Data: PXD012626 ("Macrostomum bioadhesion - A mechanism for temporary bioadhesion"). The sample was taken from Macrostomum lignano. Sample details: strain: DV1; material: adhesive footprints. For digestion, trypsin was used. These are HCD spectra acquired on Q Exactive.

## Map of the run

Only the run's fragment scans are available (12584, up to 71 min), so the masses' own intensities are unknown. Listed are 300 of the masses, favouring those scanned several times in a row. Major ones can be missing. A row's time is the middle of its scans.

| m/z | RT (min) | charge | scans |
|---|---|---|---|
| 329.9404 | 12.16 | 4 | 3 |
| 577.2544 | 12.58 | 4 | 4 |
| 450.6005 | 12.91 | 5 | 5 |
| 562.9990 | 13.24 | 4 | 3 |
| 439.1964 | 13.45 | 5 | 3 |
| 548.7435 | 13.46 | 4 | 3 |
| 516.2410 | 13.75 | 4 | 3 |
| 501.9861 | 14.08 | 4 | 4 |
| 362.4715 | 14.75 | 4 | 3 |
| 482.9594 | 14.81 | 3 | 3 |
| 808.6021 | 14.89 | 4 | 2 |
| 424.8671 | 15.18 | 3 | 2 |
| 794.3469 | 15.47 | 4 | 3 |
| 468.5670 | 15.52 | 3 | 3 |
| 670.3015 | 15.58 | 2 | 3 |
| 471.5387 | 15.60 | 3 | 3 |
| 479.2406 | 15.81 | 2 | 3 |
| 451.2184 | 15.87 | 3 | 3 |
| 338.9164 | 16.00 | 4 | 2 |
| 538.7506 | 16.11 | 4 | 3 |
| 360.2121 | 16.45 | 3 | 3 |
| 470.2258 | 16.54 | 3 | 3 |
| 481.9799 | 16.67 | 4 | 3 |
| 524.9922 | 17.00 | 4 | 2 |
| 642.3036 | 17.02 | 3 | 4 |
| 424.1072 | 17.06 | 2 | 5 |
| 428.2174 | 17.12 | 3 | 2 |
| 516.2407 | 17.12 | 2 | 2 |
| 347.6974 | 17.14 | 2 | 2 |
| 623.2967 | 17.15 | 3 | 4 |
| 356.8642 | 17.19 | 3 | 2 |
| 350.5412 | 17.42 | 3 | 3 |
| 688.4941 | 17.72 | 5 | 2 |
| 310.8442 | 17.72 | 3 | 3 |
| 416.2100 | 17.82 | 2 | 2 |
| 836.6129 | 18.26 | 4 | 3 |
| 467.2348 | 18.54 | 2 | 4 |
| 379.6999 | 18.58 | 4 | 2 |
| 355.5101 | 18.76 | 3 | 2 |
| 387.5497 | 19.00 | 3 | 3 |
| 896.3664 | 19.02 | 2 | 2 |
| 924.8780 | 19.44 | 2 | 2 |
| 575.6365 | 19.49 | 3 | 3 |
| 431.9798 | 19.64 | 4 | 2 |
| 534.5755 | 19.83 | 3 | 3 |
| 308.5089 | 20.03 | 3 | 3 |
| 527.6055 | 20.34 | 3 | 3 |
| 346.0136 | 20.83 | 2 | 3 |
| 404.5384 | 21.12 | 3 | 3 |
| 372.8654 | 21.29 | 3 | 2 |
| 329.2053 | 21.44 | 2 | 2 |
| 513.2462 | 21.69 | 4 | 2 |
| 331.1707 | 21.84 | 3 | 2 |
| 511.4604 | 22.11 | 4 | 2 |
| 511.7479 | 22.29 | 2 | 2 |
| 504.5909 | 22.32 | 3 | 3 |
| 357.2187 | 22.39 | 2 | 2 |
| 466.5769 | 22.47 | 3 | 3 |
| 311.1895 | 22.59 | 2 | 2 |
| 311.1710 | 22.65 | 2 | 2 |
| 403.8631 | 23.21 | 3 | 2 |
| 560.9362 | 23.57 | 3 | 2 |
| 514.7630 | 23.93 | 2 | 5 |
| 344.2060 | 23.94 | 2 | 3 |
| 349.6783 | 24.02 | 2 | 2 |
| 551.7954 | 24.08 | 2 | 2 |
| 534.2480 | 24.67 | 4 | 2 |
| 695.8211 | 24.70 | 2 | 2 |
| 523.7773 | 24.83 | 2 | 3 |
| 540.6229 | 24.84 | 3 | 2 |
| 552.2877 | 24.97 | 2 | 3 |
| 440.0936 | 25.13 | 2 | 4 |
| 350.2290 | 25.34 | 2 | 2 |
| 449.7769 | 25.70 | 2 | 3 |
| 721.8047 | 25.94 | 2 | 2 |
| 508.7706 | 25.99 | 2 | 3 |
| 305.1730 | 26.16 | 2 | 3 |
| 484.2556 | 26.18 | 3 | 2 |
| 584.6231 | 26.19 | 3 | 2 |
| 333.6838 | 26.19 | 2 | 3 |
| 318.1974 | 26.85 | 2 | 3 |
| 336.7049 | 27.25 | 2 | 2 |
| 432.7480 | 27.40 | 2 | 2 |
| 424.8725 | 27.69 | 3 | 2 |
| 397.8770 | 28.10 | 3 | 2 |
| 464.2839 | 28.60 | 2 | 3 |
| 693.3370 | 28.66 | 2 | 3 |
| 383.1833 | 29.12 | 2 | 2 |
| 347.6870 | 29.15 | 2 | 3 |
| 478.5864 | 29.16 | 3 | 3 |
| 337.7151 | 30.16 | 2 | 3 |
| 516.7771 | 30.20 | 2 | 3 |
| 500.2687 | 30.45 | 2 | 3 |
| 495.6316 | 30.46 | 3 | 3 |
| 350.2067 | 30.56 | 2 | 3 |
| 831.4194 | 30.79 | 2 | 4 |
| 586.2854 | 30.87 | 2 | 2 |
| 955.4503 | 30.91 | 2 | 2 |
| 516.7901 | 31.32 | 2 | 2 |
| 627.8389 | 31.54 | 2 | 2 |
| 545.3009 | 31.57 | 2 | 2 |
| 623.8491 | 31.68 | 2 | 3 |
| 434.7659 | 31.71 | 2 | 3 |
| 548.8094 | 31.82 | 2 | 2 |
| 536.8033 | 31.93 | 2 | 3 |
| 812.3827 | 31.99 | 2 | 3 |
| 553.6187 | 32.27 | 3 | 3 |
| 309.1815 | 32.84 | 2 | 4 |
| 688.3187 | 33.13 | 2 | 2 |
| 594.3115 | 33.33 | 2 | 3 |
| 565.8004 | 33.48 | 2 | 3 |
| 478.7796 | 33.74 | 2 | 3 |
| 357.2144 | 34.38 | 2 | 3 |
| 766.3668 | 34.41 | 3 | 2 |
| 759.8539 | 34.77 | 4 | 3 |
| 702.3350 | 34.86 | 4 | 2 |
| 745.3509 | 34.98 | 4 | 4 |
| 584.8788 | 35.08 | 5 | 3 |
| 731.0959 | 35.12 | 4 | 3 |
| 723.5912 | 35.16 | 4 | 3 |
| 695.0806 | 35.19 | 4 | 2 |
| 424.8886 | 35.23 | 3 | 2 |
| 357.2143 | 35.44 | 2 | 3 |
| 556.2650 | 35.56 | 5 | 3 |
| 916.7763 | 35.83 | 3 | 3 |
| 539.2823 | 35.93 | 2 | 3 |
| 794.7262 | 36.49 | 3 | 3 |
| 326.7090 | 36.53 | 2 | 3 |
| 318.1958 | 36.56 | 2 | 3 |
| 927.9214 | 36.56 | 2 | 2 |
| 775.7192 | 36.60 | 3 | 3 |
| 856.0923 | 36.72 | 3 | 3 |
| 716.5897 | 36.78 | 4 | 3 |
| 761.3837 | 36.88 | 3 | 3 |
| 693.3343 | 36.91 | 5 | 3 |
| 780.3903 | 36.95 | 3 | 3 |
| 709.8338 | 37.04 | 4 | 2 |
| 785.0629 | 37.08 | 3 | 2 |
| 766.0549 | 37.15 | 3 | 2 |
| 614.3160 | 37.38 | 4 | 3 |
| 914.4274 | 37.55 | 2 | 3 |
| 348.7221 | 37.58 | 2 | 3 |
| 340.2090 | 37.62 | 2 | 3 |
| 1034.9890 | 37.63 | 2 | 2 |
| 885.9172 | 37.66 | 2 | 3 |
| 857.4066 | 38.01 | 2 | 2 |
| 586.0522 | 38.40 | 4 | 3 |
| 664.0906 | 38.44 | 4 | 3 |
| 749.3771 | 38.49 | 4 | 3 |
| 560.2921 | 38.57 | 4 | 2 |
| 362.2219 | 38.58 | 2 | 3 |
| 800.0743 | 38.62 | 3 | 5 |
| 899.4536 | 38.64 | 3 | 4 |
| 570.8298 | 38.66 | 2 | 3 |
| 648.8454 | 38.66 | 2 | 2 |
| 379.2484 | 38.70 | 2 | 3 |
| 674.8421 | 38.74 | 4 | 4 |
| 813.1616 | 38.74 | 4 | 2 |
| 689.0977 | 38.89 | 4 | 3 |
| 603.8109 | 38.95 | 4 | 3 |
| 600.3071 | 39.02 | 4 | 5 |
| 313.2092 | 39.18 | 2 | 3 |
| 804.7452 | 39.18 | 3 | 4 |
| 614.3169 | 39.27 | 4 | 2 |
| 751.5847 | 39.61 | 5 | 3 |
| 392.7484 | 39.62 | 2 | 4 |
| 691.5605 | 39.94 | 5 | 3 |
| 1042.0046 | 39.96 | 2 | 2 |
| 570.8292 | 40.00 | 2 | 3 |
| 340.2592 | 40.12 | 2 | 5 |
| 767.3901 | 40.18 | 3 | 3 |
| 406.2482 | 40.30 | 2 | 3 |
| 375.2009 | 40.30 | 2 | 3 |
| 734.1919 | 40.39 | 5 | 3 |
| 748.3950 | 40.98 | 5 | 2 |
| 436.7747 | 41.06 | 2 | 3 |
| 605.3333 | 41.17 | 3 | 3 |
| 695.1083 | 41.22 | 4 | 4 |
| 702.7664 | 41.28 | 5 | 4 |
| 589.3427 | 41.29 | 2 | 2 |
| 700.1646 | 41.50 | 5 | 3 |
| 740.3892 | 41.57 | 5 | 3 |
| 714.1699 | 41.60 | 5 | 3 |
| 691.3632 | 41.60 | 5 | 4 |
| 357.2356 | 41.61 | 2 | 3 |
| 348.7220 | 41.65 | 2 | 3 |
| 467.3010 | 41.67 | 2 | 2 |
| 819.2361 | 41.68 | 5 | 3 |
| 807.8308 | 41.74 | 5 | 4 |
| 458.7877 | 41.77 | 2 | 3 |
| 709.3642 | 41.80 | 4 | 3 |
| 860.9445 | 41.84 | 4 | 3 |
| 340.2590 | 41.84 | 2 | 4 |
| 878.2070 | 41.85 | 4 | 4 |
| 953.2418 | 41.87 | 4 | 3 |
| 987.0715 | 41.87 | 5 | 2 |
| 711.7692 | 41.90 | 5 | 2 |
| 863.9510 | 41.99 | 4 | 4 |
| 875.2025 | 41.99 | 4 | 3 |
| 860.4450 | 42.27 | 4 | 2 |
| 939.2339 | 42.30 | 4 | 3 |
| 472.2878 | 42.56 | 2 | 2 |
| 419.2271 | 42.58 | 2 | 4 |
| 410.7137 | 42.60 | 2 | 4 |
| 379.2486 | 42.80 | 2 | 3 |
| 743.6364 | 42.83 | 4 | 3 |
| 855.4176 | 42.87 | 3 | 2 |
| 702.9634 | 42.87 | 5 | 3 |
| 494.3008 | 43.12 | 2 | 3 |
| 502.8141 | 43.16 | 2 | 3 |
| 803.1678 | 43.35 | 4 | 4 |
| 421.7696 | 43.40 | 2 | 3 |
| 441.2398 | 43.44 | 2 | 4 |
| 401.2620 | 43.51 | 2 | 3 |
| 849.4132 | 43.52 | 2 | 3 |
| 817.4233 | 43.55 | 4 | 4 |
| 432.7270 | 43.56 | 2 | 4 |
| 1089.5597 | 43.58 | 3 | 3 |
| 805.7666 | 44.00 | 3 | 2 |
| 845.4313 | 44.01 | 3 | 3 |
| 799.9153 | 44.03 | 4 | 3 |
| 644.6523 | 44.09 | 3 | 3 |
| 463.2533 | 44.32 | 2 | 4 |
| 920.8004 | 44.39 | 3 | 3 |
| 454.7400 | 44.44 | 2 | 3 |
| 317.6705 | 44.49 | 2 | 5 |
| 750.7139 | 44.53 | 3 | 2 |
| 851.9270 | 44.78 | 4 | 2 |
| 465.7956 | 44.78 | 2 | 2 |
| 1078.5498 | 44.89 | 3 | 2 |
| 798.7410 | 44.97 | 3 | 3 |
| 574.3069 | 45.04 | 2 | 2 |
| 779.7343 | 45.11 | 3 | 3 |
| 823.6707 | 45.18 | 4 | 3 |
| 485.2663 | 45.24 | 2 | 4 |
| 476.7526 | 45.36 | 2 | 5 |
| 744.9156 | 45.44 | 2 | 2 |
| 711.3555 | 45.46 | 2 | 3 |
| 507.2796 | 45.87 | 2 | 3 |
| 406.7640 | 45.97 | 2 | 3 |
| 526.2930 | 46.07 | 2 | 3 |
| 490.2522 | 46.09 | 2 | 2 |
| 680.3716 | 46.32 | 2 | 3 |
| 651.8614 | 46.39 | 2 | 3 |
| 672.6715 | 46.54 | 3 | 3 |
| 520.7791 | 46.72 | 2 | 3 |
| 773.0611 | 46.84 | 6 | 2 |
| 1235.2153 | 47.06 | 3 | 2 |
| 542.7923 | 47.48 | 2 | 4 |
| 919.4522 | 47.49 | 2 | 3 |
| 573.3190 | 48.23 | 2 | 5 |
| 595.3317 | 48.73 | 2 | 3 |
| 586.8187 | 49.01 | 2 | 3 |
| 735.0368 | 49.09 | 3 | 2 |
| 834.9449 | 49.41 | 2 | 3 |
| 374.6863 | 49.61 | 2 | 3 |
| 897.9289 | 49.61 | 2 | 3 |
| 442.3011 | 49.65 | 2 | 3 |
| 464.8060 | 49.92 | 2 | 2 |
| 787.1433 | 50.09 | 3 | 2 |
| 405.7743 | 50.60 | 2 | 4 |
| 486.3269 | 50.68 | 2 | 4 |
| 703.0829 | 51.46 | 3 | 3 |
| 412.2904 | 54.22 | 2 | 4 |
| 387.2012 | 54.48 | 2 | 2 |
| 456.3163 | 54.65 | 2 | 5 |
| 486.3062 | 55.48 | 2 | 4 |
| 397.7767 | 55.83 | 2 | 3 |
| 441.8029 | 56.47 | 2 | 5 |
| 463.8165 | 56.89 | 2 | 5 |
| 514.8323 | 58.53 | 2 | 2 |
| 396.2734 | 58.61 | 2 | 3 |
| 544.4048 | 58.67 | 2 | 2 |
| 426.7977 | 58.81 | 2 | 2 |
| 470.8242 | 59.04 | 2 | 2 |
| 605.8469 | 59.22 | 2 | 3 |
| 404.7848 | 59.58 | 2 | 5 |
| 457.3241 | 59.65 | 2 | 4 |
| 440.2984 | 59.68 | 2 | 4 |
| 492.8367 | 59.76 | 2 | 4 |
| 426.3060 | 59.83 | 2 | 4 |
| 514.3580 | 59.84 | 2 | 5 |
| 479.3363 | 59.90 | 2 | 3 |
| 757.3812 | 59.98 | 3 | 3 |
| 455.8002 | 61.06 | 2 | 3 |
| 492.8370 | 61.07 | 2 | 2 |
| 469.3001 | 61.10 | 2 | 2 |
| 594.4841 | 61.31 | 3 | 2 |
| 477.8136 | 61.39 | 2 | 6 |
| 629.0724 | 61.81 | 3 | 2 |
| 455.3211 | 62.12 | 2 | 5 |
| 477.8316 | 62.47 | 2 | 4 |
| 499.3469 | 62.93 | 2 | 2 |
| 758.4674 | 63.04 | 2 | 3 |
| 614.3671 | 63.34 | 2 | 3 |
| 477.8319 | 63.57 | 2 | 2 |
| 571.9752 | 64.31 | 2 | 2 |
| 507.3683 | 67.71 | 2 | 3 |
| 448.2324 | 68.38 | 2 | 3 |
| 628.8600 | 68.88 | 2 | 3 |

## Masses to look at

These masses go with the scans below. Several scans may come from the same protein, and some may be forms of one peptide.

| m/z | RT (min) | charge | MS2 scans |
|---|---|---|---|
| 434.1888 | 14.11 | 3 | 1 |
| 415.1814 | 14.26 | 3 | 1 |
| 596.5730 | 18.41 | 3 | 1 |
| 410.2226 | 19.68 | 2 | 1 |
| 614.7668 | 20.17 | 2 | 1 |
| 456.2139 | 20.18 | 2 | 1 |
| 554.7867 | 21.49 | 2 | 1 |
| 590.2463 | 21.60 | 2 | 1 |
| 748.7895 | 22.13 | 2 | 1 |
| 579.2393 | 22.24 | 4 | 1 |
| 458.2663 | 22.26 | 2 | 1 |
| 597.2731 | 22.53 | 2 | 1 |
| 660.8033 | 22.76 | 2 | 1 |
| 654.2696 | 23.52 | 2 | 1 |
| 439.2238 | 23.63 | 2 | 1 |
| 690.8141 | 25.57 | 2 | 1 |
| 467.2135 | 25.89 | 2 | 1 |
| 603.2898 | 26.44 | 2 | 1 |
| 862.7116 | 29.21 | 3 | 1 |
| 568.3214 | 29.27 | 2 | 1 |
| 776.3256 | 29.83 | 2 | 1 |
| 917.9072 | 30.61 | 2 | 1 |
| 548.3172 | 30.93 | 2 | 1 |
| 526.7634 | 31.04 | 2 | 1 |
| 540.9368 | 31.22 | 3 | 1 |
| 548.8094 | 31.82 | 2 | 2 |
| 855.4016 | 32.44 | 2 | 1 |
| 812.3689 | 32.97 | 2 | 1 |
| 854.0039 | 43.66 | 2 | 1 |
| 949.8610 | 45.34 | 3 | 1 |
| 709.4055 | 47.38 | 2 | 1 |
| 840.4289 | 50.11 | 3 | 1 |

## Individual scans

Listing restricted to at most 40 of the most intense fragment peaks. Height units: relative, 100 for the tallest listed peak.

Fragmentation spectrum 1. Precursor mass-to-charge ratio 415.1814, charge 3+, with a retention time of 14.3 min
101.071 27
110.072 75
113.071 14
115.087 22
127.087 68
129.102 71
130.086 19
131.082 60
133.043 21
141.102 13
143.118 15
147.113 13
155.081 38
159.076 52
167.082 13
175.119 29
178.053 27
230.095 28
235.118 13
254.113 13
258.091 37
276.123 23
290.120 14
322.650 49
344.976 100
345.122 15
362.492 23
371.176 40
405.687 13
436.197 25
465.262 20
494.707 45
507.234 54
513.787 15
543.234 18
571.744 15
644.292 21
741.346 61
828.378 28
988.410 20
Explained peaks: 175.119 (y1 +R), 436.197 (y3 +TC[Carbamidomethyl]), 507.234 (y4 +A), 644.292 (y5 +H), 322.650 (y5^2), 741.346 (y6 +P), 371.176 (y6^2), 828.378 (y7 +S), 988.410 (y8 +C[Carbamidomethyl]), 494.707 (y8^2), 543.234 (y9^2 +P), 362.492 (y9^3), 571.744 (y10^2 +G), 159.076 (b2 +TG), 405.687 (y7-H2O^2), 131.082 (a2), 127.087 (internal-GP-CO), 155.081 (internal-GP), 230.095 (internal-PC[Carbamidomethyl]-CO), 235.118 (internal-PH), 258.091 (internal-PC[Carbamidomethyl]), 345.122 (internal-PC[Carbamidomethyl]S), 110.072 (H immonium), 133.043 (C(cam) immonium)
Interpretation: TGPC[Carbamidomethyl]SPHATC[Carbamidomethyl]R (firm, 99%)
Protein: Uncharacterized protein (BOX15_Mlig025420g2, A0A267GDJ0)

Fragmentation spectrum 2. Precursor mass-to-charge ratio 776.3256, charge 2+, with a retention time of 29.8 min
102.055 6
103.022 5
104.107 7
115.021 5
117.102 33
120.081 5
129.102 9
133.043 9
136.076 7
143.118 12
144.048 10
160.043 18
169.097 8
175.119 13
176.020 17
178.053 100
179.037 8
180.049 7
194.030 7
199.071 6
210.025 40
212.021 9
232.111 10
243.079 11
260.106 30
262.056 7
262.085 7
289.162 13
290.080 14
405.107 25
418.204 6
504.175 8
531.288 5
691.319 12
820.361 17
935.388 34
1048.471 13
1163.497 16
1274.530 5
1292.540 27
Explained peaks: 175.119 (y1 +R), 289.162 (y2 +N), 418.204 (y3 +E), 531.288 (y4 +L), 691.319 (y5 +C[Carbamidomethyl]), 820.361 (y6 +E), 935.388 (y7 +D), 1048.471 (y8 +I), 1163.497 (y9 +D), 1292.540 (y10 +E), 260.106 (b2 +VC[Carbamidomethyl]), 504.175 (b4 +ED), 1274.530 (y10-H2O), 232.111 (a2), 405.107 (internal-C[Carbamidomethyl]ED), 102.055 (E immonium), 133.043 (C(cam) immonium)
Interpretation: VC[Carbamidomethyl]EDIDEC[Carbamidomethyl]LENR (firm, 99%)
Protein: Uncharacterized protein (BOX15_Mlig025420g2, A0A267GDJ0)

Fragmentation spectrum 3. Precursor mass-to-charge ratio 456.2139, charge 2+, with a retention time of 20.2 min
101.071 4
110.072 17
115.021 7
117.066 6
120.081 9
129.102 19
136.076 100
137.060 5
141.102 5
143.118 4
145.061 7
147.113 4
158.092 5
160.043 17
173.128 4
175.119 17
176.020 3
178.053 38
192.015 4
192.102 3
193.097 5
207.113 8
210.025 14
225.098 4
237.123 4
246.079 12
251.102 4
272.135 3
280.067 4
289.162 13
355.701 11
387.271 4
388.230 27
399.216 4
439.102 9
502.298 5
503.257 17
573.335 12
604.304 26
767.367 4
Explained peaks: 175.119 (y1 +R), 289.162 (y3 +GG), 388.230 (y4 +V), 503.257 (y5 +D), 604.304 (y6 +T), 767.367 (y7 +Y), 145.061 (b2 +SG), 158.092 (y1-NH3), 272.135 (y3-NH3), 117.066 (a2), 136.076 (Y immonium)
Interpretation: SGYTDVGGR (firm, 99%)
Protein: Uncharacterized protein (BOX15_Mlig025420g2, A0A267GDJ0)

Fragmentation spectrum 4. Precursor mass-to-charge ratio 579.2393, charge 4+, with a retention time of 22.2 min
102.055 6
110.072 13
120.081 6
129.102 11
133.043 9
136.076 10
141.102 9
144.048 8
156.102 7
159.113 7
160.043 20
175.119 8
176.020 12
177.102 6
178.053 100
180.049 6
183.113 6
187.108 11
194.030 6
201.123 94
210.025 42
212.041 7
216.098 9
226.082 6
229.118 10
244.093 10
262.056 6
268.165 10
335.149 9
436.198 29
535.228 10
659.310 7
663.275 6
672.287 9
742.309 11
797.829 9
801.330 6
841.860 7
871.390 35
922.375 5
Explained peaks: 175.119 (y1 +R), 335.149 (y2 +C[Carbamidomethyl]), 535.228 (y4 +AE), 672.287 (y5 +H), 801.330 (y6 +E), 663.275 (y10^2), 742.309 (y12^2 +GT), 841.860 (y14^2 +AQ), 229.118 (b2 +DI), 797.829 (y13-NH3^2), 201.123 (a2), 102.055 (E immonium), 110.072 (H immonium), 133.043 (C(cam) immonium)
Interpretation: DINEC[Carbamidomethyl]AQGTHQC[Carbamidomethyl]VEHAEC[Carbamidomethyl]R (firm, 99%)
Protein: Uncharacterized protein (BOX15_Mlig025420g2, A0A267GDJ0)

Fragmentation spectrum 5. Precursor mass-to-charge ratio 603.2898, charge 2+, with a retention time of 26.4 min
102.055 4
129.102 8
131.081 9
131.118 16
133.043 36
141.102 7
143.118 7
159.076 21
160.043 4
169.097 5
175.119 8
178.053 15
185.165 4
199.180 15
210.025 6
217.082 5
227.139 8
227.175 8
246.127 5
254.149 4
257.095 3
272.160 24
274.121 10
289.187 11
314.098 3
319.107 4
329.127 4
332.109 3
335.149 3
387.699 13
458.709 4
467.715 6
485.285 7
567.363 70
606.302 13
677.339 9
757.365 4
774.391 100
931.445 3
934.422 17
Explained peaks: 175.119 (y1 +R), 335.149 (y2 +C[Carbamidomethyl]), 606.302 (y5 +GTI), 677.339 (y6 +A), 774.391 (y7 +P), 387.699 (y7^2), 934.422 (y8 +C[Carbamidomethyl]), 467.715 (y8^2), 159.076 (b2 +SA), 272.160 (b3 +L), 757.365 (y7-NH3), 458.709 (y8-H2O^2), 254.149 (b3-H2O), 131.081 (a2), 141.102 (internal-PA-CO), 169.097 (internal-PA), 246.127 (internal-LC[Carbamidomethyl]-CO), 274.121 (internal-LC[Carbamidomethyl]), 329.127 (internal-C[Carbamidomethyl]PA), 133.043 (C(cam) immonium)
Interpretation: SALC[Carbamidomethyl]PAGTIC[Carbamidomethyl]R (firm, 99%)
Protein: Uncharacterized protein (BOX15_Mlig025420g2, A0A267GDJ0)

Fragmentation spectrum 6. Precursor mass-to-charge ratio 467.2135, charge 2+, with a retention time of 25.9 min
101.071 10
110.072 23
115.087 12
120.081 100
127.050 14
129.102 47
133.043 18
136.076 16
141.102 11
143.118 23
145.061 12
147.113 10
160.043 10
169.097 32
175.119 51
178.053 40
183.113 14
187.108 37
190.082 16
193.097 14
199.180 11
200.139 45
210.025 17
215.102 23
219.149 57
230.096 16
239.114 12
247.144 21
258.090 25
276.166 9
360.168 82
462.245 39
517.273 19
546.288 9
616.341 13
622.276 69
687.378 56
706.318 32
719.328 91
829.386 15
Explained peaks: 175.119 (y1 +R), 276.166 (y2 +T), 462.245 (y3 +W), 622.276 (y4 +C[Carbamidomethyl]), 719.328 (y5 +P), 360.168 (y5^2), 215.102 (b2 +VD), 187.108 (a2), 133.043 (C(cam) immonium)
Interpretation: VDPC[Carbamidomethyl]WTR (good, 85%)
Protein: Uncharacterized protein (BOX15_Mlig025420g2, A0A267GDJ0)

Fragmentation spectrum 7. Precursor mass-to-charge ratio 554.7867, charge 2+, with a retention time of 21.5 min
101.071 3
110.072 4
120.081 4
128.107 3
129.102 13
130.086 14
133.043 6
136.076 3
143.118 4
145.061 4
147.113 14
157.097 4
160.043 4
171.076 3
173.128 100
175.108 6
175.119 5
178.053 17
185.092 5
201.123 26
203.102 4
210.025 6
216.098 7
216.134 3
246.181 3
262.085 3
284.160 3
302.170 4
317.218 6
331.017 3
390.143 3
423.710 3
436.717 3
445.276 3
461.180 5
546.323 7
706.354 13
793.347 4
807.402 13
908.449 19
Explained peaks: 147.113 (y1 +K), 246.181 (y2 +V), 317.218 (y3 +A), 445.276 (y4 +Q), 546.323 (y5 +T), 706.354 (y6 +C[Carbamidomethyl]), 807.402 (y7 +T), 908.449 (y8 +T), 201.123 (b2 +SL), 302.170 (b3 +T), 129.102 (y1-H2O), 130.086 (y1-NH3), 284.160 (b3-H2O), 173.128 (a2), 175.108 (internal-TT-CO), 185.092 (internal-TT-H2O), 203.102 (internal-TT), 262.085 (internal-TC[Carbamidomethyl]), 390.143 (internal-C[Carbamidomethyl]TQ), 461.180 (internal-C[Carbamidomethyl]TQA), 101.071 (Q immonium), 133.043 (C(cam) immonium)
Interpretation: SLTTC[Carbamidomethyl]TQAVK (firm, 99%)
Protein: Uncharacterized protein (BOX15_Mlig025420g2, A0A267GDJ0)

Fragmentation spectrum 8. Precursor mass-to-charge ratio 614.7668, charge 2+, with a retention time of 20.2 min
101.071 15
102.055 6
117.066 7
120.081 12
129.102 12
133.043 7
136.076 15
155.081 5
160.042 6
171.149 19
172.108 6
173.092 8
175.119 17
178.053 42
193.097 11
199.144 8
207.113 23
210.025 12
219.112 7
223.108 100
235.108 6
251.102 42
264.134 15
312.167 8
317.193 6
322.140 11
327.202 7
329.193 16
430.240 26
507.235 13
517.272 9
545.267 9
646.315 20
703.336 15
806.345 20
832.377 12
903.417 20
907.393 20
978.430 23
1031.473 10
Explained peaks: 175.119 (y1 +R), 329.193 (y3 +PG), 430.240 (y4 +T), 545.267 (y5 +D), 646.315 (y6 +T), 806.345 (y7 +C[Carbamidomethyl]), 907.393 (y8 +T), 978.430 (y9 +A), 251.102 (b2 +SY), 322.140 (b3 +A), 312.167 (y3-NH3), 264.134 (y5-H2O^2), 223.108 (a2), 155.081 (internal-PG), 173.092 (internal-AT), 207.113 (internal-YA-CO), 235.108 (internal-YA), 133.043 (C(cam) immonium), 136.076 (Y immonium)
Interpretation: SYATC[Carbamidomethyl]TDTPGR (firm, 99%)
Protein: Uncharacterized protein (BOX15_Mlig025420g2, A0A267GDJ0)

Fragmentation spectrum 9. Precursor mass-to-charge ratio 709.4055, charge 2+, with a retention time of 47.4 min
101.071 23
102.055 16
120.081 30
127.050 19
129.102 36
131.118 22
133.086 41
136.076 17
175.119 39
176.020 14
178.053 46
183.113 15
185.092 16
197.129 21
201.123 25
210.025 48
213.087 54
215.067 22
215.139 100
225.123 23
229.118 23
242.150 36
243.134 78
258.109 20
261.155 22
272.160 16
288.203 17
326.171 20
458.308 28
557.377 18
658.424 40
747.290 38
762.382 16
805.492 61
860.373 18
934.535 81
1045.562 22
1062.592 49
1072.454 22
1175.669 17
Explained peaks: 175.119 (y1 +R), 288.203 (y2 +L), 458.308 (y4 +AV), 557.377 (y5 +V), 658.424 (y6 +T), 805.492 (y7 +F), 934.535 (y8 +E), 1062.592 (y9 +Q), 1175.669 (y10 +L), 243.134 (b2 +EL), 1045.562 (y9-NH3), 225.123 (b2-H2O), 102.055 (a1), 215.139 (a2), 183.113 (internal-TV-H2O), 201.123 (internal-TV), 242.150 (internal-LQ), 258.109 (internal-QE), 272.160 (internal-TVA), 101.071 (Q immonium), 120.081 (F immonium)
Interpretation: ELLQEFTVAVLR (firm, 99%)
Protein: cAMP-dependent protein kinase type II regulatory subunit (BOX15_Mlig008623g2, A0A267G1B9)

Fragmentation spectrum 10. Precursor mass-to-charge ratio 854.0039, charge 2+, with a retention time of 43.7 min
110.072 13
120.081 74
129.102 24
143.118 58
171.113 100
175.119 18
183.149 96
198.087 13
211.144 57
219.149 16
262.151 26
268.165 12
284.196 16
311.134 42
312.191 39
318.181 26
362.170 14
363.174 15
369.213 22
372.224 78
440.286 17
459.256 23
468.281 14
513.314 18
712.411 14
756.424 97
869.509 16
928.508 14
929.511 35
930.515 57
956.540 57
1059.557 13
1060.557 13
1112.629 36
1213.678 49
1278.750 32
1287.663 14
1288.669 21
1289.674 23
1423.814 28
Explained peaks: 372.224 (y4), 459.256 (y5 +S), 756.424 (y8 +PSL), 869.509 (y9 +L), 956.540 (y10 +S), 1112.629 (y12 +GV), 1213.678 (y13 +T), 1423.814 (y15 +PI), 712.411 (y15^2), 171.113 (b2 +AV), 284.196 (b3 +L), 129.102 (y1-H2O), 143.118 (a2), 183.149 (internal-LP-CO), 211.144 (internal-LP), 312.191 (internal-PIT), 369.213 (internal-PITG), 468.281 (internal-PITGV)
Interpretation: AVLPITGVSLPSLSPGAK (firm, 99%)
Protein: Uncharacterized protein (BOX15_Mlig025420g2, A0A267GDJ0)

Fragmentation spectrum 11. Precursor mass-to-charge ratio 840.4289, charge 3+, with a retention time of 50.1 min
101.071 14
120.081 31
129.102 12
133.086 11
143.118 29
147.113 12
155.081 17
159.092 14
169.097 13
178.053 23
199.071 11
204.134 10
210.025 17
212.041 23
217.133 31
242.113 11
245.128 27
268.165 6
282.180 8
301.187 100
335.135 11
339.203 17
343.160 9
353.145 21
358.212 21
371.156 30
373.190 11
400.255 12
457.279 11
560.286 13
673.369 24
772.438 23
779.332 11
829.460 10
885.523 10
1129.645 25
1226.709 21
Explained peaks: 147.113 (y1 +K), 204.134 (y2 +G), 301.187 (y3 +P), 400.255 (y4 +V), 560.286 (y5 +C[Carbamidomethyl]), 673.369 (y6 +L), 772.438 (y7 +V), 885.523 (y8 +L), 1129.645 (y10 +PF), 779.332 (b6), 129.102 (y1-H2O), 155.081 (internal-PG), 217.133 (internal-PF-CO), 242.113 (internal-PGS), 245.128 (internal-PF), 339.203 (internal-IQP), 358.212 (internal-PFL), 371.156 (internal-PGSE), 373.190 (internal-VLC[Carbamidomethyl]), 457.279 (internal-PFLV), 101.071 (Q immonium), 120.081 (F immonium), 159.092 (W immonium)
Interpretation: TSFEQWIQPGSEPFLVLC[Carbamidomethyl]VPGK (good, 90%)
Protein: Uncharacterized protein (BOX15_Mlig025420g2, A0A267GDJ0)

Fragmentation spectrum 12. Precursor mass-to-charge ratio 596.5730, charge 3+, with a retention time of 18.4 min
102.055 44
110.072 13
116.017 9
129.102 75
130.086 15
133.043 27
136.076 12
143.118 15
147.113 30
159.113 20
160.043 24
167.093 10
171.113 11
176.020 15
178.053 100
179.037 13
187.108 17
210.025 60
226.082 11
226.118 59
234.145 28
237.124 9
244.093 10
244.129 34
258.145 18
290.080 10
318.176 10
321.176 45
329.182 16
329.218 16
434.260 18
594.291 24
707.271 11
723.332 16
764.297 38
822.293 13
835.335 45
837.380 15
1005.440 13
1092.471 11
Explained peaks: 147.113 (y1 +K), 234.145 (y2 +S), 321.176 (y3 +S), 434.260 (y4 +L), 594.291 (y5 +C[Carbamidomethyl]), 723.332 (y6 +E), 837.380 (y7 +N), 244.129 (b2 +DK), 707.271 (b6), 822.293 (b7 +D), 129.102 (y1-H2O), 130.086 (y1-NH3), 226.118 (b2-H2O), 102.055 (E immonium), 133.043 (C(cam) immonium)
Interpretation: DKSSC[Carbamidomethyl]EDENEC[Carbamidomethyl]LSSK (firm, 99%)
Protein: Uncharacterized protein (BOX15_Mlig025420g2, A0A267GDJ0)
Apparently also in the isolation window: VSGLAGNC[Carbamidomethyl]DGNK, 2+, precursor 596.27. Ions: 187.108 (b2), 318.176 (y3), 764.297 (y7), 835.335 (y8), 1005.440 (y10), 1092.471 (y11)

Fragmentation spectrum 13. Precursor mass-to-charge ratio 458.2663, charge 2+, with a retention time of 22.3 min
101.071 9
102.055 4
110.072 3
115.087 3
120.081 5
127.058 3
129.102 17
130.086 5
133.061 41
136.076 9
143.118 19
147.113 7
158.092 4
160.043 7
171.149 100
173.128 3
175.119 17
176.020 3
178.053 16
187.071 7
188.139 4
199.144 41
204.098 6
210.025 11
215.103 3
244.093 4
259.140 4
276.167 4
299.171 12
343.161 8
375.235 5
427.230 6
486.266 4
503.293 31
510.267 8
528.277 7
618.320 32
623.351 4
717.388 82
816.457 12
Explained peaks: 175.119 (y1 +R), 276.167 (y2 +T), 375.235 (y3 +V), 503.293 (y4 +Q), 618.320 (y5 +D), 717.388 (y6 +V), 816.457 (y7 +V), 199.144 (b2 +VV), 158.092 (y1-NH3), 259.140 (y2-NH3), 486.266 (y4-NH3), 171.149 (a2), 215.103 (internal-VD), 244.093 (internal-DQ), 343.161 (internal-VDQ), 101.071 (Q immonium)
Interpretation: VVVDQVTR (firm, 99%)
Protein: Uncharacterized protein (BOX15_Mlig025420g2, A0A267GDJ0)

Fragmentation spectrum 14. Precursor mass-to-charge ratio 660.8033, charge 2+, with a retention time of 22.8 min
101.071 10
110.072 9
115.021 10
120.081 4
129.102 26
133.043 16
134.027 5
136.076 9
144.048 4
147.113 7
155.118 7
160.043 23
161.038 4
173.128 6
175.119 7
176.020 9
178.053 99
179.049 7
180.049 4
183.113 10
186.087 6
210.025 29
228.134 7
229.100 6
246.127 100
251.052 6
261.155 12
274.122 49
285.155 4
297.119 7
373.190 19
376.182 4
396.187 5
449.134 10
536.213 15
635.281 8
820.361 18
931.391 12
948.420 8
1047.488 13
Explained peaks: 147.113 (y1 +K), 261.155 (y2 +N), 376.182 (y3 +D), 536.213 (y4 +C[Carbamidomethyl]), 635.281 (y5 +V), 820.361 (y7 +GQ), 948.420 (y8 +Q), 1047.488 (y9 +V), 274.122 (b2 +C[Carbamidomethyl]L), 373.190 (b3 +V), 129.102 (y1-H2O), 931.391 (y8-NH3), 133.043 (a1), 246.127 (a2), 186.087 (internal-QG), 228.134 (internal-VQ), 285.155 (internal-VQG), 101.071 (Q immonium)
Interpretation: C[Carbamidomethyl]LVQGQVC[Carbamidomethyl]DNK (firm, 99%)
Protein: Uncharacterized protein (BOX15_Mlig025420g2, A0A267GDJ0)

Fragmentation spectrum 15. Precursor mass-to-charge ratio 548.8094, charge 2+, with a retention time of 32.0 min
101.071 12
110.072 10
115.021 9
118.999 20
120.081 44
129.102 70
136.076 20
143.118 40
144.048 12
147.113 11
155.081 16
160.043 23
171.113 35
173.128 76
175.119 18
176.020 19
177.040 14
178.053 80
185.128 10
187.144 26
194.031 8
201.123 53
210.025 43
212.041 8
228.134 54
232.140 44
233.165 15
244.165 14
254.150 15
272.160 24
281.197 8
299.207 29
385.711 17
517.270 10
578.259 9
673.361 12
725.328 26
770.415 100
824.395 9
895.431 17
Explained peaks: 175.119 (y1 +R), 232.140 (y2 +G), 517.270 (y5 +VAN[Deamidated]), 673.361 (y7 +GV), 770.415 (y8 +P), 385.711 (y8^2), 171.113 (b2 +GL), 228.134 (b3 +G), 143.118 (a2), 254.150 (internal-GVP)
Interpretation: GLGVPGVVAN[Deamidated]GR (firm, 98%)
Protein: Uncharacterized protein (BOX15_Mlig025420g2, A0A267GDJ0)

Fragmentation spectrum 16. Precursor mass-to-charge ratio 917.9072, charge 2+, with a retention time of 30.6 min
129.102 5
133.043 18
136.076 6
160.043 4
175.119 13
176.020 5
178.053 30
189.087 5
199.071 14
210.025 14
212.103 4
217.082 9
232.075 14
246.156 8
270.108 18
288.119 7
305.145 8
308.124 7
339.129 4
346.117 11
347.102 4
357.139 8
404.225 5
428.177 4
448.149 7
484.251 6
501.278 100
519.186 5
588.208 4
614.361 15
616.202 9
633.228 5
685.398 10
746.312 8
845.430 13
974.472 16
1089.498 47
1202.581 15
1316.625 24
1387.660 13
Explained peaks: 175.119 (y1 +R), 246.156 (y2 +A), 404.225 (y4 +SA), 501.278 (y5 +P), 614.361 (y6 +L), 685.398 (y7 +A), 845.430 (y8 +C[Carbamidomethyl]), 974.472 (y9 +E), 1089.498 (y10 +D), 1202.581 (y11 +I), 1316.625 (y12 +N), 1387.660 (y13 +A), 217.082 (b2 +DT), 288.119 (b3 +A), 448.149 (b4 +C[Carbamidomethyl]), 519.186 (b5 +A), 633.228 (b6 +N), 746.312 (b7 +I), 484.251 (y5-NH3), 199.071 (b2-H2O), 270.108 (b3-H2O), 616.202 (b6-NH3), 189.087 (a2), 232.075 (internal-AC[Carbamidomethyl]), 346.117 (internal-C[Carbamidomethyl]AN), 133.043 (C(cam) immonium)
Interpretation: DTAC[Carbamidomethyl]ANIDEC[Carbamidomethyl]ALPSAAR (firm, 99%)
Protein: Uncharacterized protein (BOX15_Mlig025420g2, A0A267GDJ0)

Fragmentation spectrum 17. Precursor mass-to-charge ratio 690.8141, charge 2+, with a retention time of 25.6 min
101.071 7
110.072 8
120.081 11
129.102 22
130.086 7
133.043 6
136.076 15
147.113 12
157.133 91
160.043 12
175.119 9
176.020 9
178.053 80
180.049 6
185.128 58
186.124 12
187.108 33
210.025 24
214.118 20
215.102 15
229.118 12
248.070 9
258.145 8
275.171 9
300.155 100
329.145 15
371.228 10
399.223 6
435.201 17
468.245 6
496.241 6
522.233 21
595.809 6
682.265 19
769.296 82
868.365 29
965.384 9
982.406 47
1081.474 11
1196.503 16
Explained peaks: 147.113 (y1 +K), 275.171 (y2 +Q), 435.201 (y3 +C[Carbamidomethyl]), 522.233 (y4 +S), 682.265 (y5 +C[Carbamidomethyl]), 769.296 (y6 +S), 868.365 (y7 +V), 982.406 (y8 +N), 1081.474 (y9 +V), 1196.503 (y10 +D), 185.128 (b2 +AL), 300.155 (b3 +D), 399.223 (b4 +V), 129.102 (y1-H2O), 130.086 (y1-NH3), 258.145 (y2-NH3), 965.384 (y8-NH3), 496.241 (b5-NH3), 157.133 (a2), 371.228 (a4), 186.124 (internal-VN-CO), 187.108 (internal-VS), 214.118 (internal-VN), 215.102 (internal-DV), 229.118 (internal-LD), 248.070 (internal-SC[Carbamidomethyl]), 329.145 (internal-DVN), 101.071 (Q immonium), 133.043 (C(cam) immonium)
Interpretation: ALDVNVSC[Carbamidomethyl]SC[Carbamidomethyl]QK (firm, 99%)
Protein: Uncharacterized protein (BOX15_Mlig025420g2, A0A267GDJ0)

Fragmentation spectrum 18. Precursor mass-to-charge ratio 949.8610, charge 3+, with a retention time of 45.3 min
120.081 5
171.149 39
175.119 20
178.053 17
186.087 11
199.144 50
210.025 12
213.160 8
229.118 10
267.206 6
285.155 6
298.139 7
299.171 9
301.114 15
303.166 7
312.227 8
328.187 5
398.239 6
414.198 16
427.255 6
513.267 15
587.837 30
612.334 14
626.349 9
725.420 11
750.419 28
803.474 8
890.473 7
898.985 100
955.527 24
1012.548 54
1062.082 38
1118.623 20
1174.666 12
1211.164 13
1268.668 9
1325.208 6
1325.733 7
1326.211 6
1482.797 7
Explained peaks: 175.119 (y1 +R), 803.474 (y7), 1174.666 (y11), 587.837 (y11^2), 750.419 (y14^2 +PLD), 898.985 (y17^2 +PAE), 955.527 (y18^2 +L), 1012.548 (y19^2 +N), 1062.082 (y20^2 +V), 1118.623 (y21^2 +L), 1211.164 (y23^2 +GQ), 1268.668 (y24^2 +D), 1325.208 (y25^2 +L), 199.144 (b2 +VV), 312.227 (b3 +L), 427.255 (b4 +D), 612.334 (b6 +GQ), 725.420 (b7 +L), 1482.797 (y14-NH3), 890.473 (y17-NH3^2), 171.149 (a2), 186.087 (internal-GQ), 213.160 (internal-VL), 229.118 (internal-LD), 298.139 (internal-PAE), 299.171 (internal-GQL), 301.114 (internal-DGQ), 328.187 (internal-VLD), 398.239 (internal-GQLV), 414.198 (internal-LDGQ), 120.081 (F immonium)
Interpretation: VVLDGQLVNLPAEPLDSAGRPLGFTIR (good, 90%)
Protein: Uncharacterized protein (BOX15_Mlig025420g2, A0A267GDJ0)

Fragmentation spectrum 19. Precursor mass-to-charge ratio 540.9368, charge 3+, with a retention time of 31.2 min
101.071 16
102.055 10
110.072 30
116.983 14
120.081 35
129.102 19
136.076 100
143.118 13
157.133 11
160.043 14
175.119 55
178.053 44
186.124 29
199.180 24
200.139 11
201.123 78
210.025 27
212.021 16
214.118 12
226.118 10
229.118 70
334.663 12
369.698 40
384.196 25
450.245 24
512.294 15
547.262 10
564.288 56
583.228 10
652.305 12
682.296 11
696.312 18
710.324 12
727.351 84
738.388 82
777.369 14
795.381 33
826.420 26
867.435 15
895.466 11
Explained peaks: 175.119 (y1 +R), 450.245 (y3 +FQ), 564.288 (y4 +N), 727.351 (y5 +Y), 826.420 (y6 +V), 682.296 (b6), 795.381 (b7 +L), 547.262 (y4-NH3), 710.324 (y5-NH3), 777.369 (b7-H2O), 201.123 (internal-SL), 583.228 (internal-PTHC[Carbamidomethyl]S), 696.312 (internal-PTHC[Carbamidomethyl]SL), 101.071 (Q immonium), 110.072 (H immonium), 120.081 (F immonium), 136.076 (Y immonium)
Interpretation: VPTHC[Carbamidomethyl]SLVYNFQR (firm, 99%)
Protein: Uncharacterized protein (BOX15_Mlig025420g2, A0A267GDJ0)

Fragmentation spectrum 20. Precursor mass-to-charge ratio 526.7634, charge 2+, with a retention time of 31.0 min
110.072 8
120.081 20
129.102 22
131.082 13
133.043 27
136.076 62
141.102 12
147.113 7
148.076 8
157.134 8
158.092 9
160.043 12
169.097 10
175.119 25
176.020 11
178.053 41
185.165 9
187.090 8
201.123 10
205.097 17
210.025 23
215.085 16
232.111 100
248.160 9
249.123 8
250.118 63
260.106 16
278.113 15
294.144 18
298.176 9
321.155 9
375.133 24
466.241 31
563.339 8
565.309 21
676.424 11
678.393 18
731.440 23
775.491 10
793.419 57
Explained peaks: 175.119 (y1 +R), 466.241 (y4 +GAY), 565.309 (y5 +V), 678.393 (y6 +L), 793.419 (y7 +D), 260.106 (b2 +C[Carbamidomethyl]V), 375.133 (b3 +D), 158.092 (y1-NH3), 321.155 (y2-NH3), 133.043 (a1), 232.111 (a2), 136.076 (Y immonium)
Interpretation: C[Carbamidomethyl]VDLVGAYR (firm, 99%)
Protein: Uncharacterized protein (BOX15_Mlig025420g2, A0A267GDJ0)

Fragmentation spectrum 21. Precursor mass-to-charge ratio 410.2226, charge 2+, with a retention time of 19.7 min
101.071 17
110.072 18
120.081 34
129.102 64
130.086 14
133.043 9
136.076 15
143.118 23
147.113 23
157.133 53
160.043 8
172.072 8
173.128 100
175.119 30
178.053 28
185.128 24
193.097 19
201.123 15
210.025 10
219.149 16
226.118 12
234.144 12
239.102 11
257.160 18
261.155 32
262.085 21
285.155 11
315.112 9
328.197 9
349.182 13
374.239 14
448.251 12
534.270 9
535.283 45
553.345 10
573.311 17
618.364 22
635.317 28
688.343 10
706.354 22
Explained peaks: 147.113 (y1 +K), 261.155 (y2 +N), 374.239 (y3 +I), 534.270 (y4 +C[Carbamidomethyl]), 635.317 (y5 +T), 706.354 (y6 +A), 185.128 (b2 +LA), 129.102 (y1-H2O), 130.086 (y1-NH3), 688.343 (y6-H2O), 157.133 (a2), 133.043 (C(cam) immonium)
Interpretation: LATC[Carbamidomethyl]INK (firm, 98%)
Protein: Uncharacterized protein (BOX15_Mlig025420g2, A0A267GDJ0)

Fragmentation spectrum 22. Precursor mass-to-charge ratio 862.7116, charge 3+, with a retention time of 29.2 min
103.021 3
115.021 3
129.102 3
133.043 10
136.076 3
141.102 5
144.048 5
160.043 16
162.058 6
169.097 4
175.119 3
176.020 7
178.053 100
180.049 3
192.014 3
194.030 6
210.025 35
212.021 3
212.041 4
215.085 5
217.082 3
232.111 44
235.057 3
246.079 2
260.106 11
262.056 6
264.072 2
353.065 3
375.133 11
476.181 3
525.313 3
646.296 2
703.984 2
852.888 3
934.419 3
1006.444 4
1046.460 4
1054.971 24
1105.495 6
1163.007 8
Explained peaks: 175.119 (y1 +R), 525.313 (y5), 852.888 (y14^2), 934.419 (y15^2 +Y), 1006.444 (y17^2 +GS), 1054.971 (y18^2 +P), 1105.495 (y19^2 +T), 1163.007 (y20^2 +D), 260.106 (b2 +C[Carbamidomethyl]V), 375.133 (b3 +D), 476.181 (b4 +T), 1046.460 (y18-NH3^2), 133.043 (a1), 232.111 (a2), 136.076 (Y immonium)
Interpretation: C[Carbamidomethyl]VDTPGSYQC[Carbamidomethyl]EC[Carbamidomethyl]NQGFRPVGPR with an M+2 precursor (good, 90%)
Protein: Uncharacterized protein (BOX15_Mlig025420g2, A0A267GDJ0)

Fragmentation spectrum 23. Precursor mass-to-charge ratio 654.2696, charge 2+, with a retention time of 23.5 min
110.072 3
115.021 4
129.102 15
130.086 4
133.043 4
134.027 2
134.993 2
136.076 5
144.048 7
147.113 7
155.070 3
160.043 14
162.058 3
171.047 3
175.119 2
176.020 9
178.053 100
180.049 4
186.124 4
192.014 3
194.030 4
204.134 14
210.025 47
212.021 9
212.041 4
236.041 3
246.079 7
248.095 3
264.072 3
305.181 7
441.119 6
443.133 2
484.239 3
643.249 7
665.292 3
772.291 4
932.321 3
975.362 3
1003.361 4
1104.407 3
Explained peaks: 147.113 (y1 +K), 204.134 (y2 +G), 305.181 (y3 +T), 665.292 (y6 +EC[Carbamidomethyl]A), 643.249 (b5), 772.291 (b6 +E), 932.321 (b7 +C[Carbamidomethyl]), 1003.361 (b8 +A), 1104.407 (b9 +T), 129.102 (y1-H2O), 130.086 (y1-NH3), 186.124 (y2-H2O), 975.362 (a8), 133.043 (C(cam) immonium)
Interpretation: C[Pyro-carbamidomethyl]RDIDEC[Carbamidomethyl]ATGK (fair, 70%)
Protein: Uncharacterized protein (BOX15_Mlig025420g2, A0A267GDJ0), if the peptide is right

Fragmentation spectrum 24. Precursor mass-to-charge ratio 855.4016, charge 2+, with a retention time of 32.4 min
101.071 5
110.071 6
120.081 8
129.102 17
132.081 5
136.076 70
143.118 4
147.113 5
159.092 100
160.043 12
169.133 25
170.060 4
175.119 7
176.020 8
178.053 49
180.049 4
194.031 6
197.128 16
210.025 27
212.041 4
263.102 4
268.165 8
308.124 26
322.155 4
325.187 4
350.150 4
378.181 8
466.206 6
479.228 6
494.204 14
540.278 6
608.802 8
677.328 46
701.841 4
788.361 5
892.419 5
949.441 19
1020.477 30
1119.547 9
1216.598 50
Explained peaks: 147.113 (y1 +K), 378.181 (y3 +C[Carbamidomethyl]A), 479.228 (y4 +T), 677.328 (y6 +PT), 892.419 (y8 +SQ), 949.441 (y9 +G), 1020.477 (y10 +A), 1119.547 (y11 +V), 1216.598 (y12 +P), 608.802 (y12^2), 701.841 (y13^2 +W), 308.124 (b3 +SGY), 494.204 (b4 +W), 129.102 (y1-H2O), 788.361 (y7-NH3), 466.206 (a4), 169.133 (internal-PV-CO), 197.128 (internal-PV), 268.165 (internal-PVA), 322.155 (internal-YW-CO), 325.187 (internal-PVAG), 350.150 (internal-YW), 540.278 (internal-PVAGSQ), 101.071 (Q immonium), 136.076 (Y immonium), 159.092 (W immonium)
Interpretation: SGYWPVAGSQPTTC[Carbamidomethyl]AK (firm, 99%)
Protein: Uncharacterized protein (BOX15_Mlig025420g2, A0A267GDJ0)

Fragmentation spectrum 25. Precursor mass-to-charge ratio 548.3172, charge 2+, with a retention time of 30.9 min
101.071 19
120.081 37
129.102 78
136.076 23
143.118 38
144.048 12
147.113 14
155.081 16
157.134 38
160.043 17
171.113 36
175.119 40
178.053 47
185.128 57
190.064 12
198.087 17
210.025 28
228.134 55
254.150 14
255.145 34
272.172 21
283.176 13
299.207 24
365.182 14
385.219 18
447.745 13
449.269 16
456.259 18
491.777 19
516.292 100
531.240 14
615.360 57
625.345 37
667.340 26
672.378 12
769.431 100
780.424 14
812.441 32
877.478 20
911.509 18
Against scan 15, this peptide measures about 0.98 Da lighter. Shared peaks include scan 15's b2, b3 and y1. Shifted by that mass, divided by the ion's charge: that scan's y5 to 516.292, y7 to 672.378, y8 to 769.431, y8^2 to 385.219.
Explained peaks: 175.119 (y1 +R), 516.292 (y5), 615.360 (y6 +V), 672.378 (y7 +G), 769.431 (y8 +P), 385.219 (y8^2), 171.113 (b2 +GL), 228.134 (b3 +G), 143.118 (a2), 254.150 (internal-GVP)
Interpretation: GLGVPGVVANGR (firm, 99%)
Protein: Uncharacterized protein (BOX15_Mlig025420g2, A0A267GDJ0)

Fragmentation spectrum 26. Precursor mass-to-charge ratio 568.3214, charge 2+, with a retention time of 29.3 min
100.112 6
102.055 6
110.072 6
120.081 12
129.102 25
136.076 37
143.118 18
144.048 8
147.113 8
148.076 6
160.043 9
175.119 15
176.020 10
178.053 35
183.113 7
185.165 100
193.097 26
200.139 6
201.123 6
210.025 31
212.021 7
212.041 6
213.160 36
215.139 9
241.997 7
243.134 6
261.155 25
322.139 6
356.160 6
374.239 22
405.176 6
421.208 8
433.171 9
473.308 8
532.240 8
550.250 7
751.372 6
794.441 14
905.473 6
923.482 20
Explained peaks: 147.113 (y1 +K), 261.155 (y2 +N), 374.239 (y3 +I), 473.308 (y4 +V), 794.441 (y7 +GTY), 923.482 (y8 +E), 213.160 (b2 +VL), 129.102 (y1-H2O), 905.473 (y8-H2O), 185.165 (a2), 215.139 (internal-LE-CO), 243.134 (internal-LE), 322.139 (internal-GTY), 421.208 (internal-GTYV), 102.055 (E immonium), 136.076 (Y immonium)
Interpretation: VLEGTYVINK (firm, 99%)
Protein: Uncharacterized protein (BOX15_Mlig025420g2, A0A267GDJ0)

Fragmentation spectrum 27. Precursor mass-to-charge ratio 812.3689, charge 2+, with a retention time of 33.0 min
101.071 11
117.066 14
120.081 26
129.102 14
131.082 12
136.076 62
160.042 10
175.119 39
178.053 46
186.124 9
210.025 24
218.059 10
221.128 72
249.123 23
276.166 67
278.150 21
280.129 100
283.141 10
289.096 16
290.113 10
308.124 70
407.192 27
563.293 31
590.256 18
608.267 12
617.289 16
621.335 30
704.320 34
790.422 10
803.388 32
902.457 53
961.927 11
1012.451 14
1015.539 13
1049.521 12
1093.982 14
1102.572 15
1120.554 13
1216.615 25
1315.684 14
Explained peaks: 175.119 (y1 +R), 563.293 (y5), 790.422 (y7 +NL), 1049.521 (y9 +C[Carbamidomethyl]V), 1120.554 (y10 +A), 218.059 (b2 +C[Carbamidomethyl]G), 289.096 (b3 +A), 120.081 (F immonium)
Interpretation: C[Carbamidomethyl]GANTAC[Carbamidomethyl]VNLPGSFR (good, 90%)
Protein: Uncharacterized protein (BOX15_Mlig025420g2, A0A267GDJ0)

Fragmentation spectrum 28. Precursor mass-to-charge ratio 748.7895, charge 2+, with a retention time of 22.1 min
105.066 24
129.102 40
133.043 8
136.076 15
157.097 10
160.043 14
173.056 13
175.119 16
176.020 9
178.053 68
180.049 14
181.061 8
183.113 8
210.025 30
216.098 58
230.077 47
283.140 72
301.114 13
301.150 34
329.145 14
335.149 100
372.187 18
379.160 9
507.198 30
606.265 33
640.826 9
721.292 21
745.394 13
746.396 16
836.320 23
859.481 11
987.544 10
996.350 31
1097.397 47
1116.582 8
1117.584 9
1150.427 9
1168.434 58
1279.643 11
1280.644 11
Explained peaks: 175.119 (y1 +R), 335.149 (y2 +C[Carbamidomethyl]), 507.198 (y4 +GD), 606.265 (y5 +V), 721.292 (y6 +D), 836.320 (y7 +D), 996.350 (y8 +C[Carbamidomethyl]), 1097.397 (y9 +T), 1168.434 (y10 +A), 173.056 (b2 +GD), 230.077 (b3 +G), 329.145 (b4 +V), 1150.427 (y10-H2O), 301.150 (a4), 129.102 (internal-GV-CO), 157.097 (internal-GV), 133.043 (C(cam) immonium)
Interpretation: GDGVATC[Carbamidomethyl]DDVGDC[Carbamidomethyl]R (firm, 99%)
Protein: Uncharacterized protein (BOX15_Mlig025420g2, A0A267GDJ0)

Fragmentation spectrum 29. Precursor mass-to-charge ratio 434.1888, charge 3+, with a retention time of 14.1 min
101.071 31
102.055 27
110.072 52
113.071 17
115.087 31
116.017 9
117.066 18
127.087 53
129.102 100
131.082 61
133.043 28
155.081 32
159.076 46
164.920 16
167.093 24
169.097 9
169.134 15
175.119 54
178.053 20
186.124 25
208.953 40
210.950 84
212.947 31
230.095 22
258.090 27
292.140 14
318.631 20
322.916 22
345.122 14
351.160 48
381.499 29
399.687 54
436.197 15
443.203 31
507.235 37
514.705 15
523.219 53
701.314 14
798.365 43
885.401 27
Relative to scan 1, this peptide measures about 57.02 Da heavier. The peaks in common include scan 1's b2, y1, y3 and y4. Shifted by that mass, divided by the ion's charge: scan 1's y5 to 701.314, y5^2 to 351.160, y6 to 798.365, y6^2 to 399.687, y7 to 885.401.
Explained peaks: 175.119 (y1 +R), 436.197 (y3 +TC[Carbamidomethyl]), 507.235 (y4 +A), 701.314 (y5 +H[Carbamidomethyl]), 351.160 (y5^2), 798.365 (y6 +P), 399.687 (y6^2), 885.401 (y7 +S), 443.203 (y7^2), 523.219 (y8^2 +C[Carbamidomethyl]), 381.499 (y9^3 +P), 159.076 (b2 +TG), 514.705 (y8-NH3^2), 131.082 (a2), 127.087 (internal-GP-CO), 155.081 (internal-GP), 230.095 (internal-PC[Carbamidomethyl]-CO), 258.090 (internal-PC[Carbamidomethyl]), 292.140 (internal-PH[Carbamidomethyl]), 345.122 (internal-PC[Carbamidomethyl]S), 110.072 (H immonium), 133.043 (C(cam) immonium)
Interpretation: TGPC[Carbamidomethyl]SPH[Carbamidomethyl]ATC[Carbamidomethyl]R (good, 90%)
Protein: Uncharacterized protein (BOX15_Mlig025420g2, A0A267GDJ0)

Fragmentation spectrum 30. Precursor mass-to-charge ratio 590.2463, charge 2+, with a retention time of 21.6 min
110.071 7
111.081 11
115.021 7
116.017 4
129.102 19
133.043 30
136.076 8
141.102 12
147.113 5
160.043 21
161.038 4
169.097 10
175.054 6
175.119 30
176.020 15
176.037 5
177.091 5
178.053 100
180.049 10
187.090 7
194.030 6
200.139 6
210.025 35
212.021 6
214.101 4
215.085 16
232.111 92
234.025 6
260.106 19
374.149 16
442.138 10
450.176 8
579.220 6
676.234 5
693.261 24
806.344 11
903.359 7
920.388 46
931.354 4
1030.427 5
Explained peaks: 175.119 (y1 +R), 450.176 (y3 +C[Carbamidomethyl]D), 579.220 (y4 +E), 693.261 (y5 +N), 806.344 (y6 +I), 920.388 (y7 +N), 260.106 (b2 +C[Carbamidomethyl]V), 374.149 (b3 +N), 676.234 (y5-NH3), 903.359 (y7-NH3), 133.043 (a1), 232.111 (a2)
Interpretation: C[Carbamidomethyl]VNINEC[Carbamidomethyl]DR (firm, 99%)
Protein: Uncharacterized protein (BOX15_Mlig025420g2, A0A267GDJ0)

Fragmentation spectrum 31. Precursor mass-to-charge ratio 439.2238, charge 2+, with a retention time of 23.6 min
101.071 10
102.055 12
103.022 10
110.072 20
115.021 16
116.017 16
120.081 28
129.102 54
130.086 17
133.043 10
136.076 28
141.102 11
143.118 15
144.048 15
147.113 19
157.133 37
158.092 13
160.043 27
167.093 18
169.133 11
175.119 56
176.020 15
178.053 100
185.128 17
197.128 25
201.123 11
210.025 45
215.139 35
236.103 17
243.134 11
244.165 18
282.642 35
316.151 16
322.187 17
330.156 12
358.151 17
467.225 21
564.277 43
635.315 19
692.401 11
Explained peaks: 175.119 (y1 +R), 467.225 (y3 +YE), 564.277 (y4 +P), 282.642 (y4^2), 635.315 (y5 +A), 243.134 (b2 +EL), 158.092 (y1-NH3), 102.055 (a1), 215.139 (a2), 136.076 (Y immonium)
Interpretation: ELAPYER (good, 90%)
Protein: cAMP-dependent protein kinase type II regulatory subunit (BOX15_Mlig008623g2, A0A267G1B9)

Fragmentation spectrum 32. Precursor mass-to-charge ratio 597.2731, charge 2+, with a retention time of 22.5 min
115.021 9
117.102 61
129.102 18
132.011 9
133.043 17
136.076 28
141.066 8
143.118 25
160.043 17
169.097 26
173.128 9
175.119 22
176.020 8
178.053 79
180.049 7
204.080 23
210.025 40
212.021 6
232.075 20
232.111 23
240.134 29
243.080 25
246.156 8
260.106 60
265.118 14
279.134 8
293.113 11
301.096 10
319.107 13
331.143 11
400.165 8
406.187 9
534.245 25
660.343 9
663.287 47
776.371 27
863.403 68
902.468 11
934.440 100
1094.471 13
Explained peaks: 175.119 (y1 +R), 246.156 (y2 +A), 406.187 (y3 +C[Carbamidomethyl]), 534.245 (y4 +Q), 663.287 (y5 +E), 776.371 (y6 +I), 863.403 (y7 +S), 934.440 (y8 +A), 1094.471 (y9 +C[Carbamidomethyl]), 260.106 (b2 +VC[Carbamidomethyl]), 331.143 (b3 +A), 400.165 (b4-H2O), 232.111 (a2), 204.080 (internal-C[Carbamidomethyl]A-CO), 232.075 (internal-C[Carbamidomethyl]A), 301.096 (internal-C[Carbamidomethyl]AS-H2O), 319.107 (internal-C[Carbamidomethyl]AS), 133.043 (C(cam) immonium)
Interpretation: VC[Carbamidomethyl]ASIEQC[Carbamidomethyl]AR (firm, 99%)
Protein: Uncharacterized protein (BOX15_Mlig025420g2, A0A267GDJ0)

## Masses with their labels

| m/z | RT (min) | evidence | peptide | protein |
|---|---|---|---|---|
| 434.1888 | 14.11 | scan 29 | TGPC[Carbamidomethyl]SPH[Carbamidomethyl]ATC[Carbamidomethyl]R | Uncharacterized protein (A0A267GDJ0) |
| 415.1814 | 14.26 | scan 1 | TGPC[Carbamidomethyl]SPHATC[Carbamidomethyl]R | Uncharacterized protein (A0A267GDJ0) |
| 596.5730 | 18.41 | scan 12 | DKSSC[Carbamidomethyl]EDENEC[Carbamidomethyl]LSSK | Uncharacterized protein (A0A267GDJ0) |
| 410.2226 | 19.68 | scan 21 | LATC[Carbamidomethyl]INK | Uncharacterized protein (A0A267GDJ0) |
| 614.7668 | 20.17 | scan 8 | SYATC[Carbamidomethyl]TDTPGR | Uncharacterized protein (A0A267GDJ0) |
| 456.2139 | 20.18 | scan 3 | SGYTDVGGR | Uncharacterized protein (A0A267GDJ0) |
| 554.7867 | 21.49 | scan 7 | SLTTC[Carbamidomethyl]TQAVK | Uncharacterized protein (A0A267GDJ0) |
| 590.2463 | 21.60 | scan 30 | C[Carbamidomethyl]VNINEC[Carbamidomethyl]DR | Uncharacterized protein (A0A267GDJ0) |
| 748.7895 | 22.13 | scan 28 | GDGVATC[Carbamidomethyl]DDVGDC[Carbamidomethyl]R | Uncharacterized protein (A0A267GDJ0) |
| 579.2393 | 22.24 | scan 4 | DINEC[Carbamidomethyl]AQGTHQC[Carbamidomethyl]VEHAEC[Carbamidomethyl]R | Uncharacterized protein (A0A267GDJ0) |
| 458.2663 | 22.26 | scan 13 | VVVDQVTR | Uncharacterized protein (A0A267GDJ0) |
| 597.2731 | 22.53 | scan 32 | VC[Carbamidomethyl]ASIEQC[Carbamidomethyl]AR | Uncharacterized protein (A0A267GDJ0) |
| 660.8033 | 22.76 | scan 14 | C[Carbamidomethyl]LVQGQVC[Carbamidomethyl]DNK | Uncharacterized protein (A0A267GDJ0) |
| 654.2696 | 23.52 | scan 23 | C[Pyro-carbamidomethyl]RDIDEC[Carbamidomethyl]ATGK (uncertain) | Uncharacterized protein (A0A267GDJ0), if the peptide is right |
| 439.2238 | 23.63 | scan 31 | ELAPYER | cAMP-dependent protein kinase type II regulatory subunit (A0A267G1B9) |
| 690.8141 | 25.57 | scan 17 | ALDVNVSC[Carbamidomethyl]SC[Carbamidomethyl]QK | Uncharacterized protein (A0A267GDJ0) |
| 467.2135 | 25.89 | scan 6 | VDPC[Carbamidomethyl]WTR | Uncharacterized protein (A0A267GDJ0) |
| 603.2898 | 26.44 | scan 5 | SALC[Carbamidomethyl]PAGTIC[Carbamidomethyl]R | Uncharacterized protein (A0A267GDJ0) |
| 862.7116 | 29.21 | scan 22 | C[Carbamidomethyl]VDTPGSYQC[Carbamidomethyl]EC[Carbamidomethyl]NQGFRPVGPR with an M+2 precursor | Uncharacterized protein (A0A267GDJ0) |
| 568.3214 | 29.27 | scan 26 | VLEGTYVINK | Uncharacterized protein (A0A267GDJ0) |
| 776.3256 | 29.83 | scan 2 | VC[Carbamidomethyl]EDIDEC[Carbamidomethyl]LENR | Uncharacterized protein (A0A267GDJ0) |
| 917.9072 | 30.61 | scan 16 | DTAC[Carbamidomethyl]ANIDEC[Carbamidomethyl]ALPSAAR | Uncharacterized protein (A0A267GDJ0) |
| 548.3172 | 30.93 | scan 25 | GLGVPGVVANGR | Uncharacterized protein (A0A267GDJ0) |
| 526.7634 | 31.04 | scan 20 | C[Carbamidomethyl]VDLVGAYR | Uncharacterized protein (A0A267GDJ0) |
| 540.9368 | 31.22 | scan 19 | VPTHC[Carbamidomethyl]SLVYNFQR | Uncharacterized protein (A0A267GDJ0) |
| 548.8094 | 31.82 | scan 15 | GLGVPGVVAN[Deamidated]GR | Uncharacterized protein (A0A267GDJ0) |
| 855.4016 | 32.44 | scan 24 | SGYWPVAGSQPTTC[Carbamidomethyl]AK | Uncharacterized protein (A0A267GDJ0) |
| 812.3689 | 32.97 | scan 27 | C[Carbamidomethyl]GANTAC[Carbamidomethyl]VNLPGSFR | Uncharacterized protein (A0A267GDJ0) |
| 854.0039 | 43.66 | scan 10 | AVLPITGVSLPSLSPGAK | Uncharacterized protein (A0A267GDJ0) |
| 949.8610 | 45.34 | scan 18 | VVLDGQLVNLPAEPLDSAGRPLGFTIR | Uncharacterized protein (A0A267GDJ0) |
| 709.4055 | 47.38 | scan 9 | ELLQEFTVAVLR | cAMP-dependent protein kinase type II regulatory subunit (A0A267G1B9) |
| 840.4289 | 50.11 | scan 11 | TSFEQWIQPGSEPFLVLC[Carbamidomethyl]VPGK | Uncharacterized protein (A0A267GDJ0) |

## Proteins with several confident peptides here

- Scans 1, 2, 3, 4, 5, 6, 7, 8, 10, 11, 12, 13, 14, 15, 16, 17, 18, 19, 20, 21, 22, 24, 25, 26, 27, 28, 29, 30 and 32: 27 peptides of Uncharacterized protein (BOX15_Mlig025420g2, A0A267GDJ0). These scans cover residues 858-885, 916-937, 944-951, 975-984, 1132-1143, 1156-1170, 1315-1341, 1662-1672, 1796-1806, 1939-1950, 2062-2076, 2275-2284, 2308-2323, 2426-2434, 2475-2483, 2686-2699, 2735-2753, 2918-2924, 3256-3266, 3301-3307, 3387-3395, 3405-3426, 3681-3697, 3930-3940, 4182-4194 and 4247-4258 of its 4265 residues. Scan 23 may belong here too.
- Scans 9 and 31: 2 peptides of cAMP-dependent protein kinase type II regulatory subunit (BOX15_Mlig008623g2, A0A267G1B9). These scans cover residues 14-25 and 253-259 of its 387 residues.